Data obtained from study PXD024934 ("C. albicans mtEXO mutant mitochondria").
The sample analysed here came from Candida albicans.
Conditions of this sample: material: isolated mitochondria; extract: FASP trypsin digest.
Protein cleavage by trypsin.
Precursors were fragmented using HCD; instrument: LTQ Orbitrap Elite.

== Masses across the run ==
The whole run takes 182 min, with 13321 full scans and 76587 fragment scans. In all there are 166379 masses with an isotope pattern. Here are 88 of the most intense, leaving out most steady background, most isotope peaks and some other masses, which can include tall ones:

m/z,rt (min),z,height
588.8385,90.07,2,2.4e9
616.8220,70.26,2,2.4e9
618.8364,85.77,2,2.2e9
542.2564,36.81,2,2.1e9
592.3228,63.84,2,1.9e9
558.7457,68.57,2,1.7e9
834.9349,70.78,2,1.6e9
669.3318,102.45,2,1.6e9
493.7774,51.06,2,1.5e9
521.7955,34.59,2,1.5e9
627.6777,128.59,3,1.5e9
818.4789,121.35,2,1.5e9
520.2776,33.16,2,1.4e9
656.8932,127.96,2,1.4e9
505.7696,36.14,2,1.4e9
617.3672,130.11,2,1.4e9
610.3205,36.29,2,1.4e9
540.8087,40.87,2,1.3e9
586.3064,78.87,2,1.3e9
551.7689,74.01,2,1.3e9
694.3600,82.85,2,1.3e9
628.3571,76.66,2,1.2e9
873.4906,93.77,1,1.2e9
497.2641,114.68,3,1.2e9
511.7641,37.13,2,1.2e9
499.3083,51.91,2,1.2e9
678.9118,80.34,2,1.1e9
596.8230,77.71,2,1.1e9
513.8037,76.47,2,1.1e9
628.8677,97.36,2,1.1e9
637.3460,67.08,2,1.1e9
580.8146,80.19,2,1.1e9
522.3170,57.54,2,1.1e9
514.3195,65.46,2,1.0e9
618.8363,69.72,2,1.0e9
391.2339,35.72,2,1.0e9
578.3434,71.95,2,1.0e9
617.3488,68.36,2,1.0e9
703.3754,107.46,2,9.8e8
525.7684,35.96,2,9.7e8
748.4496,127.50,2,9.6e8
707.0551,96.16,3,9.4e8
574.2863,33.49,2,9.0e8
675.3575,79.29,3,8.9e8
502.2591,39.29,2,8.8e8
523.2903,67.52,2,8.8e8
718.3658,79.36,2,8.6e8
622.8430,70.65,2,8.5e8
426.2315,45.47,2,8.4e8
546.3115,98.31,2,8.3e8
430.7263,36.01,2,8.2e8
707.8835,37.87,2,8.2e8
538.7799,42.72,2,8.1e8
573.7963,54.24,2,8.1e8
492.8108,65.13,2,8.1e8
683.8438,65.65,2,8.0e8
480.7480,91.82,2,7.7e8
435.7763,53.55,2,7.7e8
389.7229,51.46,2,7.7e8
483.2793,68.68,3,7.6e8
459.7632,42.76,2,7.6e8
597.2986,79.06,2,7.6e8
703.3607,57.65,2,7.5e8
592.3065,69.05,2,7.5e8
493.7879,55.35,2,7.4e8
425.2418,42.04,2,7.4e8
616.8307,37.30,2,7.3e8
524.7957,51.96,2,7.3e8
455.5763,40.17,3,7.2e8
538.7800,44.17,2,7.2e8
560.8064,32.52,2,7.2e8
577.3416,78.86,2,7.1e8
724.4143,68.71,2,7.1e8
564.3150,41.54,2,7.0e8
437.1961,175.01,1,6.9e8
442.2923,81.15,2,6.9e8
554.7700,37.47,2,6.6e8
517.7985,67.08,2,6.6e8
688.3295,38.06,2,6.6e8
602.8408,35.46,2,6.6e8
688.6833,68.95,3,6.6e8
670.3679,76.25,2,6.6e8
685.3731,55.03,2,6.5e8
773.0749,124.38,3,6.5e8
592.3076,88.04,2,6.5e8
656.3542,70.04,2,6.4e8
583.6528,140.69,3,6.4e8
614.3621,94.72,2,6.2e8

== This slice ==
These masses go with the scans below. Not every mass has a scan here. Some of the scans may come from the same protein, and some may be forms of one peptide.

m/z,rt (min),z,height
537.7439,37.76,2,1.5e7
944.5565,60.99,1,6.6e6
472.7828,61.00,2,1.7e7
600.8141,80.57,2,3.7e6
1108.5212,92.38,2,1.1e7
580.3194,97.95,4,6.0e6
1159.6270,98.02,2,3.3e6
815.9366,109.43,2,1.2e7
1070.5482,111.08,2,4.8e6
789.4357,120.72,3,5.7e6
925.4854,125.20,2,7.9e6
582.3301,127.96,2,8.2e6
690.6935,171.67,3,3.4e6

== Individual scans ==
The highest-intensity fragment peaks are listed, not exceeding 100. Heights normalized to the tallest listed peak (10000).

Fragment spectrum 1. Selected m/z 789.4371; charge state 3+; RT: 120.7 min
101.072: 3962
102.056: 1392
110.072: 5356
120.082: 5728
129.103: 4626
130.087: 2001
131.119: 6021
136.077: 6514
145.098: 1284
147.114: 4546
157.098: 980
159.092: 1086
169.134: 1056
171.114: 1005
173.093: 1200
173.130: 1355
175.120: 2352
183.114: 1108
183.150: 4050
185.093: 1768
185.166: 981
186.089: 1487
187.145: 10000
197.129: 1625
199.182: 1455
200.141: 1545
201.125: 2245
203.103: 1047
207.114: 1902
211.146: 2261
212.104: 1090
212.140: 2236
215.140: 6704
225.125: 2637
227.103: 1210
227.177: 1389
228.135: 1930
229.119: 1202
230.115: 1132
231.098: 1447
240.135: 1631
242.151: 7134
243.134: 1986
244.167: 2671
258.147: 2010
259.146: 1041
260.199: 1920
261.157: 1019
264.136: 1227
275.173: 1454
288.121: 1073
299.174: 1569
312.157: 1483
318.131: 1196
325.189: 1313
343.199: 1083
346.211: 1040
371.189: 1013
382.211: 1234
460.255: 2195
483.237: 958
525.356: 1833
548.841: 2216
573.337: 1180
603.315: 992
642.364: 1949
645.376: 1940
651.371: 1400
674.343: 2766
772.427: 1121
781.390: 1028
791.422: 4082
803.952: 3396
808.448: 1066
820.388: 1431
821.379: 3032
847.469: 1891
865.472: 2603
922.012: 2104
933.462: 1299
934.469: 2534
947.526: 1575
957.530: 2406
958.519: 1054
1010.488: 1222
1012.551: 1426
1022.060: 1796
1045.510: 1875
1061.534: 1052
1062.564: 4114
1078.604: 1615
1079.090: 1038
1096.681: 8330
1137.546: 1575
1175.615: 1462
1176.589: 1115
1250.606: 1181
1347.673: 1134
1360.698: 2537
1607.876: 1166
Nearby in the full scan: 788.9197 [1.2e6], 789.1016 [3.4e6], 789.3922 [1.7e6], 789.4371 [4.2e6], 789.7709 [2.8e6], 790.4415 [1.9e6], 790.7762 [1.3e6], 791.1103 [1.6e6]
Peptide call: IQTESLSPEFHPIVTLINAQK isolated at M+1, probability 0.99
From: Skg3/CAF120-like PH-like domain-containing protein (CAALFM_C203020CA, Q5A0L2)
Fragment ions:
* 147.114 = y1
* 275.173 = y2
* 346.211 = y3
* 460.255 = y4
* 573.337 = y5
* 1096.681 = y10
* 548.841 = y10 2+
* 803.952 = y14 2+
* 847.469 = y15 2+
* 947.526 = y17 2+
* 1062.564 = y19 2+
* 242.151 = b2
* 343.199 = b3
* 129.103 = y1-H2O
* 130.087 = y1-NH3
* 258.147 = y2-NH3
* 225.125 = b2-NH3
* 325.189 = b3-H2O
* 781.390 = b14-NH3 2+
* 299.174 = int. INA
* 318.131 = int. TES
* 101.072 = imm. Q
* 102.056 = imm. E
* 110.072 = imm. H
* 120.082 = imm. F

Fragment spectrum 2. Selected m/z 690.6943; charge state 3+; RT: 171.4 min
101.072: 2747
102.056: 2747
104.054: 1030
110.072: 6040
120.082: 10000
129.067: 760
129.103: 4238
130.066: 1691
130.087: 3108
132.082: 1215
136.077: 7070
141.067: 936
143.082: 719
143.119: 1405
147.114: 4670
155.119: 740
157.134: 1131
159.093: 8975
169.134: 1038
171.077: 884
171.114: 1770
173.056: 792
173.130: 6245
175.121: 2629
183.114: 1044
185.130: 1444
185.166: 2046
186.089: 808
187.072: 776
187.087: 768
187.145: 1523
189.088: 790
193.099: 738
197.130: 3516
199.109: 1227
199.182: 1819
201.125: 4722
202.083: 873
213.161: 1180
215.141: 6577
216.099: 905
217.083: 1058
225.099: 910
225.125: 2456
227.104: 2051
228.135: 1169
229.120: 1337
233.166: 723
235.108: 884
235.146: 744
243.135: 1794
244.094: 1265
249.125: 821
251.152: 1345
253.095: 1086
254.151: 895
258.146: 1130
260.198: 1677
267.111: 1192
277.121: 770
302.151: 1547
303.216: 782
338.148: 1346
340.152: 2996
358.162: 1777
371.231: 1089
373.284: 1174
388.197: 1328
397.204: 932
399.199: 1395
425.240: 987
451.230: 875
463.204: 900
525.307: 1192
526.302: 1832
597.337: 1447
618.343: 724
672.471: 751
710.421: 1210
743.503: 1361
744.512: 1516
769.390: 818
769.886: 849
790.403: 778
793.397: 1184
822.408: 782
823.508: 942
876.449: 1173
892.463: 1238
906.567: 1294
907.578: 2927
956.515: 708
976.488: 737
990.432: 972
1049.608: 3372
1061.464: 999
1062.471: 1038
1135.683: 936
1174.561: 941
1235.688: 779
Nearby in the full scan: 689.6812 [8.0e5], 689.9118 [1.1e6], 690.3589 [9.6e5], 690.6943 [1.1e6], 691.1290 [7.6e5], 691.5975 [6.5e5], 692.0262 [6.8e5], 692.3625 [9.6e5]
Peptide call: IGSNWFEWPEIIAHEIK isolated at M+1, probability 0.98
From: Skg3/CAF120-like PH-like domain-containing protein (CAALFM_C203020CA, Q5A0L2)
Fragment ions:
* 147.114 = y1
* 260.198 = y2
* 526.302 = y4
* 597.337 = y5
* 710.421 = y6
* 823.508 = y7
* 1049.608 = y9
* 525.307 = y9 2+
* 1235.688 = y10
* 618.343 = y10 2+
* 171.114 = b2
* 258.146 = b3
* 129.103 = y1-H2O
* 130.087 = y1-NH3
* 371.231 = y3-H2O
* 143.119 = a2
* 338.148 = int. AHE
* 451.230 = int. IAHE
* 463.204 = int. WFE
* 102.056 = imm. E
* 110.072 = imm. H
* 120.082 = imm. F
* 159.093 = imm. W

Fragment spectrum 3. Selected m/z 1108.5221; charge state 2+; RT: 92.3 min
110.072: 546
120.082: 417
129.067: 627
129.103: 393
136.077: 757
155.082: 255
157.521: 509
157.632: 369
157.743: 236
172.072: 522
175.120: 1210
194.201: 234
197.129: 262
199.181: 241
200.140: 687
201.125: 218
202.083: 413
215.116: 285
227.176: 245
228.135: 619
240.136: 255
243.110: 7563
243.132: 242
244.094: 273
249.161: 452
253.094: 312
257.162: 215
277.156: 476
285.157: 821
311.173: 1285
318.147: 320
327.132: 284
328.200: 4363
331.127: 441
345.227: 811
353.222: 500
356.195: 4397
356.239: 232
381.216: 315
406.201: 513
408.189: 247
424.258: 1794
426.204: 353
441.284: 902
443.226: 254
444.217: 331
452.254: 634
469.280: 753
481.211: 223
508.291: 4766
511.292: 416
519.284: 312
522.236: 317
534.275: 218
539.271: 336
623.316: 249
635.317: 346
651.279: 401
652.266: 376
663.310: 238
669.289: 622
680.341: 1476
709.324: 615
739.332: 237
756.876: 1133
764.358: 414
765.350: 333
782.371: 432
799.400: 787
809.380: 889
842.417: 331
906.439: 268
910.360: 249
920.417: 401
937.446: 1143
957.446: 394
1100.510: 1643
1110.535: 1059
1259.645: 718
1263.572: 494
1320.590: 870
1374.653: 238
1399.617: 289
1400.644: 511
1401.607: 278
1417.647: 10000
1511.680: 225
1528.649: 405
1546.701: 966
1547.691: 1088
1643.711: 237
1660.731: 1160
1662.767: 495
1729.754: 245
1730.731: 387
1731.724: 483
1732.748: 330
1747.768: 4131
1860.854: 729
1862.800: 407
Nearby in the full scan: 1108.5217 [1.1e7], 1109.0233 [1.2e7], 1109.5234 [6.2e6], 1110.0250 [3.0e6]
Peptide call: AGNLISNEPGYYQEGDYGIR, probability 0.99
From: Xaa-Pro aminopeptidase (CAALFM_C200360CA, A0A1D8PG26)
Fragment ions:
* 175.120 = y1
* 345.227 = y3
* 508.291 = y4
* 623.316 = y5
* 680.341 = y6
* 809.380 = y7
* 937.446 = y8
* 1100.510 = y9
* 1263.572 = y10
* 1320.590 = y11
* 1417.647 = y12
* 709.324 = y12 2+
* 1546.701 = y13
* 1660.731 = y14
* 1747.768 = y15
* 1860.854 = y16
* 129.067 = b2
* 243.110 = b3
* 356.195 = b4
* 469.280 = b5
* 799.400 = b8
* 328.200 = y3-NH3
* 663.310 = y6-NH3
* 920.417 = y8-NH3
* 1643.711 = y14-NH3
* 1729.754 = y15-H2O
* 1730.731 = y15-NH3
* 452.254 = b5-NH3
* 782.371 = b8-NH3
* 215.116 = a3
* 441.284 = a5
* 155.082 = int. PG
* 172.072 = int. GN
* 199.181 = int. LI-CO
* 200.140 = int. NL-CO
* 201.125 = int. IS
* 202.083 = int. SN
* 227.176 = int. LI
* 228.135 = int. NL
* 244.094 = int. NE
* 285.157 = int. GNL
* 318.147 = int. PGY
* 331.127 = int. SNE
* 481.211 = int. PGYY
* 136.077 = imm. Y
* 1547.691 = y13 13C
* 1731.724 = y15-NH3 13C

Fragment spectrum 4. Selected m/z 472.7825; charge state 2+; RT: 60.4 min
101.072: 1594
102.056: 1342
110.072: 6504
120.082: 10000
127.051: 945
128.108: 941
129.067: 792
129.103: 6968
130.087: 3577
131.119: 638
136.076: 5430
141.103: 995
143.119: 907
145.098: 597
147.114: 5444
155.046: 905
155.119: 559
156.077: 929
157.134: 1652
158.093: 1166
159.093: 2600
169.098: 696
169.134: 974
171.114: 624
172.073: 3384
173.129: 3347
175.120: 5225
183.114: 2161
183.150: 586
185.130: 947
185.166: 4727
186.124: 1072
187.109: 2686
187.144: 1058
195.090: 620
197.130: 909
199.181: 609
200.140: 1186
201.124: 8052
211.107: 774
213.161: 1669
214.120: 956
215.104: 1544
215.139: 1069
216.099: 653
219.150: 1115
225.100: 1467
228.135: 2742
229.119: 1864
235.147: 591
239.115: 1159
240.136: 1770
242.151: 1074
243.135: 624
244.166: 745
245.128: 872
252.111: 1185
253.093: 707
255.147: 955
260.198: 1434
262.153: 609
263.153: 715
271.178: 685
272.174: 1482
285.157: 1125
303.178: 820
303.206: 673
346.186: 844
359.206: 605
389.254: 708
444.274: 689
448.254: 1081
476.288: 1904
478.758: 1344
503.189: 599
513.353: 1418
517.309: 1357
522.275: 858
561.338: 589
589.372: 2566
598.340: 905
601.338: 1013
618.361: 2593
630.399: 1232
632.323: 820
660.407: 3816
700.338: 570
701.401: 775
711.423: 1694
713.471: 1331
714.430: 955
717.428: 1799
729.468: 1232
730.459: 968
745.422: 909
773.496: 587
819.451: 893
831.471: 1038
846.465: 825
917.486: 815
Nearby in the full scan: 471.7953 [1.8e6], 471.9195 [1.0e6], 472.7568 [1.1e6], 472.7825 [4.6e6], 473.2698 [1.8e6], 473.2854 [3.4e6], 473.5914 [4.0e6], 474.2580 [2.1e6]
Peptide call: GNIALSTLR, probability 0.90
From: Xaa-Pro aminopeptidase (CAALFM_C200360CA, A0A1D8PG26)
Fragment ions:
* 175.120 = y1
* 389.254 = y3
* 476.288 = y4
* 589.372 = y5
* 660.407 = y6
* 773.496 = y7
* 444.274 = y8 2+
* 172.073 = b2
* 285.157 = b3
* 158.093 = y1-NH3
* 271.178 = y2-NH3
* 155.046 = b2-NH3

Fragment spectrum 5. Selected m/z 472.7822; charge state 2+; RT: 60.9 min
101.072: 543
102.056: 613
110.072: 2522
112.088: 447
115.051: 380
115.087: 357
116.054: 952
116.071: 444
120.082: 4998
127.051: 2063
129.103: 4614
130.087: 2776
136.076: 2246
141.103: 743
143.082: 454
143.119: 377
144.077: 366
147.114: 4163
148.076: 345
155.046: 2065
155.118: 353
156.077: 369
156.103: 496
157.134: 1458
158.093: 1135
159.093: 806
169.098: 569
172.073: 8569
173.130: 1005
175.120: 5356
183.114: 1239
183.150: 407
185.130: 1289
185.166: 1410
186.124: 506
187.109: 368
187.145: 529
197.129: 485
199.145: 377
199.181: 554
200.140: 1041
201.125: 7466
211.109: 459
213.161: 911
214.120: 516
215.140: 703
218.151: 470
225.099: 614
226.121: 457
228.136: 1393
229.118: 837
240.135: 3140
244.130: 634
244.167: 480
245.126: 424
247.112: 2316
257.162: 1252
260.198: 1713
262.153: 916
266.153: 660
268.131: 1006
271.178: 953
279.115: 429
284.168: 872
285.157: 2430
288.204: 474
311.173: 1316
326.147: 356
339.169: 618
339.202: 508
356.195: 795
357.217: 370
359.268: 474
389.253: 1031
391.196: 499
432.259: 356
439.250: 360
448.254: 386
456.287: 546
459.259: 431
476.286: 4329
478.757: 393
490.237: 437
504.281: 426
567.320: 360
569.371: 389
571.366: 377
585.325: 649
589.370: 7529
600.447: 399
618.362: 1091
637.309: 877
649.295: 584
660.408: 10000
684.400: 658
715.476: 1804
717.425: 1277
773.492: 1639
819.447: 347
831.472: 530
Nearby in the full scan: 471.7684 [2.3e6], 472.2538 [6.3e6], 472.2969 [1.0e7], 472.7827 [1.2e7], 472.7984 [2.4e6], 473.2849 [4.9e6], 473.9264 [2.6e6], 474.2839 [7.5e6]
Same precursor as scan 4. Recurring here: that scan's b2, b3, y1, y3, y4, y5, y6 and y7.
Peptide call: GNIALSTLR, probability 0.99
From: Xaa-Pro aminopeptidase (CAALFM_C200360CA, A0A1D8PG26)
Fragment ions:
* 175.120 = y1
* 288.204 = y2
* 389.253 = y3
* 476.286 = y4
* 589.370 = y5
* 660.408 = y6
* 773.492 = y7
* 172.073 = b2
* 285.157 = b3
* 356.195 = b4
* 158.093 = y1-NH3
* 271.178 = y2-NH3
* 459.259 = y4-NH3
* 155.046 = b2-NH3
* 268.131 = b3-NH3
* 339.169 = b4-NH3
* 144.077 = a2
* 257.162 = a3
* 112.088 = imm. R-NH3

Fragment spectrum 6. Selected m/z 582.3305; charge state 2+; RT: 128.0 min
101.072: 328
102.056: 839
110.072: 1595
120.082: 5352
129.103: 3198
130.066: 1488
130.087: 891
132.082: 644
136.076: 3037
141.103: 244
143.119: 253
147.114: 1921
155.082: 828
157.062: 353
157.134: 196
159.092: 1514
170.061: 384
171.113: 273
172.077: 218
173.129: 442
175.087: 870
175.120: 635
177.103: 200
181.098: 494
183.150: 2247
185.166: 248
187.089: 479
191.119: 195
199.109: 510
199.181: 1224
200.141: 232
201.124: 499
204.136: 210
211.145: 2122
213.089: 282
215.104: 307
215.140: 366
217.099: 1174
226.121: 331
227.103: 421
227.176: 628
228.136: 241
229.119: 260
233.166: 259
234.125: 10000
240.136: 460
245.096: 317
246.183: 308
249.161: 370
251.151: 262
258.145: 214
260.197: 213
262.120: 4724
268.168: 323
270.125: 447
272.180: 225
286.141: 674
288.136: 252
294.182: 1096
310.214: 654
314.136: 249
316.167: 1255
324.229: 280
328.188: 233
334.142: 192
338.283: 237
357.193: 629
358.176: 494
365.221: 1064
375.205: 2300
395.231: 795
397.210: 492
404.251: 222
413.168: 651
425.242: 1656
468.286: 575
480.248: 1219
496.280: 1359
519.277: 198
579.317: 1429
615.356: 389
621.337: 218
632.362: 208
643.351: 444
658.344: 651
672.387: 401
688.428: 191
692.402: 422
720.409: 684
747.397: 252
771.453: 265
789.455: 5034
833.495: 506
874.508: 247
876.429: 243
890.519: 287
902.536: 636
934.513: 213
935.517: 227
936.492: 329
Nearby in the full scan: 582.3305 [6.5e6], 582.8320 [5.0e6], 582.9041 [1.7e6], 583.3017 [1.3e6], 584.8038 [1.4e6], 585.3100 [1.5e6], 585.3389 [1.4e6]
Peptide call: NFIPIVDAFK, probability 0.99
From: Skg3/CAF120-like PH-like domain-containing protein (CAALFM_C203020CA, Q5A0L2)
Fragment ions:
* 147.114 = y1
* 294.182 = y2
* 365.221 = y3
* 480.248 = y4
* 579.317 = y5
* 692.402 = y6
* 789.455 = y7
* 395.231 = y7 2+
* 902.536 = y8
* 262.120 = b2
* 375.205 = b3
* 129.103 = y1-H2O
* 130.087 = y1-NH3
* 245.096 = b2-NH3
* 357.193 = b3-H2O
* 358.176 = b3-NH3
* 234.125 = a2
* 183.150 = int. IP-CO
* 211.145 = int. IP
* 215.104 = int. VD
* 286.141 = int. VDA
* 310.214 = int. PIV
* 324.229 = int. IPI
* 328.188 = int. IVD
* 334.142 = int. DAF
* 425.242 = int. PIVD
* 496.280 = int. PIVDA
* 643.351 = int. PIVDAF
* 120.082 = imm. F

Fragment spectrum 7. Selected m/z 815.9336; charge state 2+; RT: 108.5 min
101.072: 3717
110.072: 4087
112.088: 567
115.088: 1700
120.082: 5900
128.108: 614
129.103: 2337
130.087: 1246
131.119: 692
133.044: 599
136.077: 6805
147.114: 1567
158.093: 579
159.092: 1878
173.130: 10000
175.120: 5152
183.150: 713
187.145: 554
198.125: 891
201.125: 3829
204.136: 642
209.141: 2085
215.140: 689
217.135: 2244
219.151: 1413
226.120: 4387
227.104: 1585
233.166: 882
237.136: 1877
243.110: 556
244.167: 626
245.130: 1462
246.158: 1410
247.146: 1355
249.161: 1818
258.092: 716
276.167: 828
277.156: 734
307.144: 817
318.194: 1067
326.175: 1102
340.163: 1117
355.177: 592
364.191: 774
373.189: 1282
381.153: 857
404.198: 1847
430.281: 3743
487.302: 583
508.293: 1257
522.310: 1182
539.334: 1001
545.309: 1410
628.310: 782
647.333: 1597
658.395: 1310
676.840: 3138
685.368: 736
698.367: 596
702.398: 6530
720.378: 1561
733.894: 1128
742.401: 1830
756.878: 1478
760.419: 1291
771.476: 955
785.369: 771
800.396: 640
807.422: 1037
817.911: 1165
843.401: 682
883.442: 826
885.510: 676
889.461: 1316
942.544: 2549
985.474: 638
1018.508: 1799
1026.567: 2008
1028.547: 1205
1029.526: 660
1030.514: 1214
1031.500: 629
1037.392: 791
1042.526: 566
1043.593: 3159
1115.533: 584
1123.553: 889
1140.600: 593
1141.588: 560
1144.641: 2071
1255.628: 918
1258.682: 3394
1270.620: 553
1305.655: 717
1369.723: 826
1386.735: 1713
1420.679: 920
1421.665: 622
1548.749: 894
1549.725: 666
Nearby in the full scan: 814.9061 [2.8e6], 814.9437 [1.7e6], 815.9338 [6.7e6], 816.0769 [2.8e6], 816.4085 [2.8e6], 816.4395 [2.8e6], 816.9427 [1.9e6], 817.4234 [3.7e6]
Peptide call: FPQNTTGNLIDAIAR, probability 0.99
From: Xaa-Pro aminopeptidase (CAALFM_C200360CA, A0A1D8PG26)
Fragment ions:
* 175.120 = y1
* 246.158 = y2
* 430.281 = y4
* 545.309 = y5
* 658.395 = y6
* 771.476 = y7
* 942.544 = y9
* 1043.593 = y10
* 1144.641 = y11
* 1258.682 = y12
* 1386.735 = y13
* 742.401 = y14 2+
* 245.130 = b2
* 373.189 = b3
* 158.093 = y1-NH3
* 1026.567 = y10-NH3
* 1369.723 = y13-NH3
* 685.368 = y13-NH3 2+
* 733.894 = y14-NH3 2+
* 355.177 = b3-H2O
* 217.135 = a2
* 807.422 = parent-NH3 2+
* 340.163 = int. PQN
* 101.072 = imm. Q
* 112.088 = imm. R-NH3
* 120.082 = imm. F

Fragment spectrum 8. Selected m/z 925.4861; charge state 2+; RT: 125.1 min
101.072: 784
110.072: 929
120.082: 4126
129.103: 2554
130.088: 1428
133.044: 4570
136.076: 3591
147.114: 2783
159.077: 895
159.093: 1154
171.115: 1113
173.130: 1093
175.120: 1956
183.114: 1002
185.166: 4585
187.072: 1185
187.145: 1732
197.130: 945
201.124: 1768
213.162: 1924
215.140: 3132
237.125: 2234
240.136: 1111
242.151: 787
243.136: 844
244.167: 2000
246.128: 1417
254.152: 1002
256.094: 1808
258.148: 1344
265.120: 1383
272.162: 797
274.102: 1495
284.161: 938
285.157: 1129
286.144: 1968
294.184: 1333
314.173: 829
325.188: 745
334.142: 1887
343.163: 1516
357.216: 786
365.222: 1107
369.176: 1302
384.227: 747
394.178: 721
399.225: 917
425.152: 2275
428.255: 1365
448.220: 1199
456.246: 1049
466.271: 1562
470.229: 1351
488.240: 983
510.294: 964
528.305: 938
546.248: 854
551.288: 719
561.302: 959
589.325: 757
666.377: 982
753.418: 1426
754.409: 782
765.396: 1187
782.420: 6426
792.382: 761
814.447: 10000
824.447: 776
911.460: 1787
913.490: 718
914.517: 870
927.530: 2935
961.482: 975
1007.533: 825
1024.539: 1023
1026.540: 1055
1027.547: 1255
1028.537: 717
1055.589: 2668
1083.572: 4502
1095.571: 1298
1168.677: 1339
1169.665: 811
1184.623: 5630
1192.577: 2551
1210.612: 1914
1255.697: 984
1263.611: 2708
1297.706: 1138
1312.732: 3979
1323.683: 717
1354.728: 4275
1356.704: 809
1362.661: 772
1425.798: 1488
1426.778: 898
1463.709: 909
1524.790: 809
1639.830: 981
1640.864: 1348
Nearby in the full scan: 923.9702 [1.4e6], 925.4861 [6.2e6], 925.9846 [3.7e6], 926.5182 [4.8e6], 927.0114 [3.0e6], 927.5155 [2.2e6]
Peptide call: TYC(+57.02)IGSLQIPGVIGSER, probability 0.99
From: Skg3/CAF120-like PH-like domain-containing protein (CAALFM_C203020CA, Q5A0L2)
Fragment ions:
* 175.120 = y1
* 448.220 = y4
* 561.302 = y5
* 814.447 = y8
* 927.530 = y9
* 1055.589 = y10
* 528.305 = y10 2+
* 1168.677 = y11
* 1255.697 = y12
* 1312.732 = y13
* 1425.798 = y14
* 265.120 = b2
* 425.152 = b3
* 237.125 = a2
* 240.136 = int. IGS-H2O
* 254.152 = int. PGV
* 258.148 = int. IGS
* 357.216 = int. VIGS
* 101.072 = imm. Q
* 133.044 = imm. C(cam)
* 136.076 = imm. Y

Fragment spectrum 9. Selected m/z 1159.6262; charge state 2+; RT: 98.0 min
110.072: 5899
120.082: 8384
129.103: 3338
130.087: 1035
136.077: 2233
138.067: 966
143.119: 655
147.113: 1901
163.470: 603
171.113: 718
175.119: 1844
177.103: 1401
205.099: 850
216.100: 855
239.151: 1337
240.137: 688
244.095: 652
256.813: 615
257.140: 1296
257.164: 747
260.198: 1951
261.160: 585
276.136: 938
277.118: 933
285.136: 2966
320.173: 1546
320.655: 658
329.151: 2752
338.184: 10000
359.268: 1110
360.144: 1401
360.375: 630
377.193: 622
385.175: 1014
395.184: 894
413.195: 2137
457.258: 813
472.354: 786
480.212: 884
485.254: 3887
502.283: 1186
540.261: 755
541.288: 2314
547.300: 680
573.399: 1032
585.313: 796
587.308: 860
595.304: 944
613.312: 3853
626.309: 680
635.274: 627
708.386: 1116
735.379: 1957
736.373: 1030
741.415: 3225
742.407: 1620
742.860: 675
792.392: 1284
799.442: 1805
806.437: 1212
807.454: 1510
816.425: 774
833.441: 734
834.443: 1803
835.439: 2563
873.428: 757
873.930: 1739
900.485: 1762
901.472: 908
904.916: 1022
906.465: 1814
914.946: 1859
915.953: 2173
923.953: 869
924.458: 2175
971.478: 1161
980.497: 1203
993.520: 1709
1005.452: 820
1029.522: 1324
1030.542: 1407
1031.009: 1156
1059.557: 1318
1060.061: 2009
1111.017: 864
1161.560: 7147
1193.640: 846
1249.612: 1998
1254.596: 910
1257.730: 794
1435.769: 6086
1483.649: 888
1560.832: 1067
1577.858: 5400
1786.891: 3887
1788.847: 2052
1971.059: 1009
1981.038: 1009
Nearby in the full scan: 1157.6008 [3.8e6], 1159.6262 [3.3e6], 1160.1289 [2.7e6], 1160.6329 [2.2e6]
Peptide call: TVHFQKPSAEEITNYTLVLK, probability 0.99
From: Xaa-Pro aminopeptidase (CAALFM_C200360CA, A0A1D8PG26)
Fragment ions:
* 147.113 = y1
* 260.198 = y2
* 359.268 = y3
* 472.354 = y4
* 573.399 = y5
* 1577.858 = y14
* 1981.038 = y17
* 1059.557 = y18 2+
* 338.184 = b3
* 485.254 = b4
* 613.312 = b5
* 741.415 = b6
* 1254.596 = b11
* 873.428 = b15 2+
* 923.953 = b16 2+
* 980.497 = b17 2+
* 129.103 = y1-H2O
* 130.087 = y1-NH3
* 1560.832 = y14-NH3
* 320.173 = b3-H2O
* 595.304 = b5-H2O
* 914.946 = b16-H2O 2+
* 971.478 = b17-H2O 2+
* 457.258 = a4
* 585.313 = a5
* 385.175 = int. PSAE
* 413.195 = int. HFQ
* 480.212 = int. TNYT
* 541.288 = int. HFQK
* 110.072 = imm. H
* 120.082 = imm. F
* 136.077 = imm. Y
* 1060.061 = y18 2+ 13C

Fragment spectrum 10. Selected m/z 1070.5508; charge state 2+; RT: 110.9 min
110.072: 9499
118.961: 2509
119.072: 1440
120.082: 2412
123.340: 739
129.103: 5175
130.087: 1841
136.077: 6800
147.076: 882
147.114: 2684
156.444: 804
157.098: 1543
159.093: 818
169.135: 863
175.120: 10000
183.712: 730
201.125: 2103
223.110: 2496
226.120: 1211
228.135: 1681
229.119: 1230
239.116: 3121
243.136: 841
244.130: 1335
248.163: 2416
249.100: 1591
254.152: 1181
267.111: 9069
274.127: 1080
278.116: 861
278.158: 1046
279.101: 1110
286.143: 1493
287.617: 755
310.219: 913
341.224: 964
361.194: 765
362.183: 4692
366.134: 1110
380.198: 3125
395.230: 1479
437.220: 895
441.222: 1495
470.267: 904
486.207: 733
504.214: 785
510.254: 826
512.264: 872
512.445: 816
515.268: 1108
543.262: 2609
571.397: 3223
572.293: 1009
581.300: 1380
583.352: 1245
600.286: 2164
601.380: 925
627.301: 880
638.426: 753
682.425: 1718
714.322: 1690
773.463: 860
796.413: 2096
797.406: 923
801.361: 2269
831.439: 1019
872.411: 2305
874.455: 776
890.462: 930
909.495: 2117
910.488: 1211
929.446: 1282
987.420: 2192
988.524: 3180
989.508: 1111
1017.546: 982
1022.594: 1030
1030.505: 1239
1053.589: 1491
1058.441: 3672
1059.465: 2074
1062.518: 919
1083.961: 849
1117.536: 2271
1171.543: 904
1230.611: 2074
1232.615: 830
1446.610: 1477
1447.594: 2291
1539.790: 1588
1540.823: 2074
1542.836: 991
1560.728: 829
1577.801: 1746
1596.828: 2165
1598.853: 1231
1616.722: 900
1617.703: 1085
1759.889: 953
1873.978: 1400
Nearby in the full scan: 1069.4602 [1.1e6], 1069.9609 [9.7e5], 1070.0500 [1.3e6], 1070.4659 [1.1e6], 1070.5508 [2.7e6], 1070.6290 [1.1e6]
Peptide call: no peptide assigned

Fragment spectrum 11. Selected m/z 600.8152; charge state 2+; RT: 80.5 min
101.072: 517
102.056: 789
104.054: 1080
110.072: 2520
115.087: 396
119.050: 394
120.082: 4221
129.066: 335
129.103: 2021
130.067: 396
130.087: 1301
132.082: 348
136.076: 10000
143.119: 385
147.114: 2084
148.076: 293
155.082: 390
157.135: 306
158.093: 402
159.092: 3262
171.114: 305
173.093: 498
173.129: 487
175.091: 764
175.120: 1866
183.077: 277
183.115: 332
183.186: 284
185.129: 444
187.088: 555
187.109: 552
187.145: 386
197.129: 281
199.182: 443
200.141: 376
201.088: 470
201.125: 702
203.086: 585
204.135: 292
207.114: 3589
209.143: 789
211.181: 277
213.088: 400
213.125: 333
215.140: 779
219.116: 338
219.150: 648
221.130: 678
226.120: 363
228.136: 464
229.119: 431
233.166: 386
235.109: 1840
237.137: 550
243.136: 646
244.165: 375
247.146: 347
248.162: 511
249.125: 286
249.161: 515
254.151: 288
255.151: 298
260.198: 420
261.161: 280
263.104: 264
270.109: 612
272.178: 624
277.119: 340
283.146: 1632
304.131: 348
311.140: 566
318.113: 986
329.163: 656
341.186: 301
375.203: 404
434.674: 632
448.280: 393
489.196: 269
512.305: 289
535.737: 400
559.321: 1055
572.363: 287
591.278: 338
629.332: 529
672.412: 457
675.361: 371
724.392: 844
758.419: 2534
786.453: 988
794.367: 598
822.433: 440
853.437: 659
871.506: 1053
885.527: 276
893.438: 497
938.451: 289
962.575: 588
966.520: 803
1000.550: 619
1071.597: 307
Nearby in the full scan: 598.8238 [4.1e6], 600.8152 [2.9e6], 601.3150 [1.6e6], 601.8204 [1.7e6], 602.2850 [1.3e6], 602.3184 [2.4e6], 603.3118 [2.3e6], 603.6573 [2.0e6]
Peptide call: AYLEFETVTK, probability 0.99
From: Xaa-Pro aminopeptidase (CAALFM_C200360CA, A0A1D8PG26)
Fragment ions:
* 147.114 = y1
* 248.162 = y2
* 448.280 = y4
* 724.392 = y6
* 853.437 = y7
* 966.520 = y8
* 235.109 = b2
* 129.103 = y1-H2O
* 130.087 = y1-NH3
* 207.114 = a2
* 102.056 = imm. E
* 120.082 = imm. F
* 136.076 = imm. Y

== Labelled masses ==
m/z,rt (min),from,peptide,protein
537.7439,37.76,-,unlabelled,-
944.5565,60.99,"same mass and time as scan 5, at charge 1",GNIALSTLR,Xaa-Pro aminopeptidase (A0A1D8PG26)
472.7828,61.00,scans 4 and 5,GNIALSTLR,Xaa-Pro aminopeptidase (A0A1D8PG26)
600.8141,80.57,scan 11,AYLEFETVTK,Xaa-Pro aminopeptidase (A0A1D8PG26)
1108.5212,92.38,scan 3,AGNLISNEPGYYQEGDYGIR,Xaa-Pro aminopeptidase (A0A1D8PG26)
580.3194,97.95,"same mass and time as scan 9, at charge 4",TVHFQKPSAEEITNYTLVLK,Xaa-Pro aminopeptidase (A0A1D8PG26)
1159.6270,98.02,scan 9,TVHFQKPSAEEITNYTLVLK,Xaa-Pro aminopeptidase (A0A1D8PG26)
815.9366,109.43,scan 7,FPQNTTGNLIDAIAR,Xaa-Pro aminopeptidase (A0A1D8PG26)
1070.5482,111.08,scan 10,unlabelled,-
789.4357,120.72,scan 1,IQTESLSPEFHPIVTLINAQK isolated at M+1,Skg3/CAF120-like PH-like domain-containing protein (Q5A0L2)
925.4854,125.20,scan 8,TYC(+57.02)IGSLQIPGVIGSER,Skg3/CAF120-like PH-like domain-containing protein (Q5A0L2)
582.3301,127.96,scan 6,NFIPIVDAFK,Skg3/CAF120-like PH-like domain-containing protein (Q5A0L2)
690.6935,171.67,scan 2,IGSNWFEWPEIIAHEIK isolated at M+1,Skg3/CAF120-like PH-like domain-containing protein (Q5A0L2)

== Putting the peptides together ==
- Scans 1, 2, 6 and 8: 4 peptides of Skg3/CAF120-like PH-like domain-containing protein (CAALFM_C203020CA, Q5A0L2). These scans cover residues 146-166, 169-185, 530-539 and 585-601 of its 686 residues.
- Scans 3, 4, 5, 7, 9 and 11: 5 peptides of Xaa-Pro aminopeptidase (CAALFM_C200360CA, A0A1D8PG26). These scans cover residues 509-552, 596-615 and 633-642 of its 699 residues.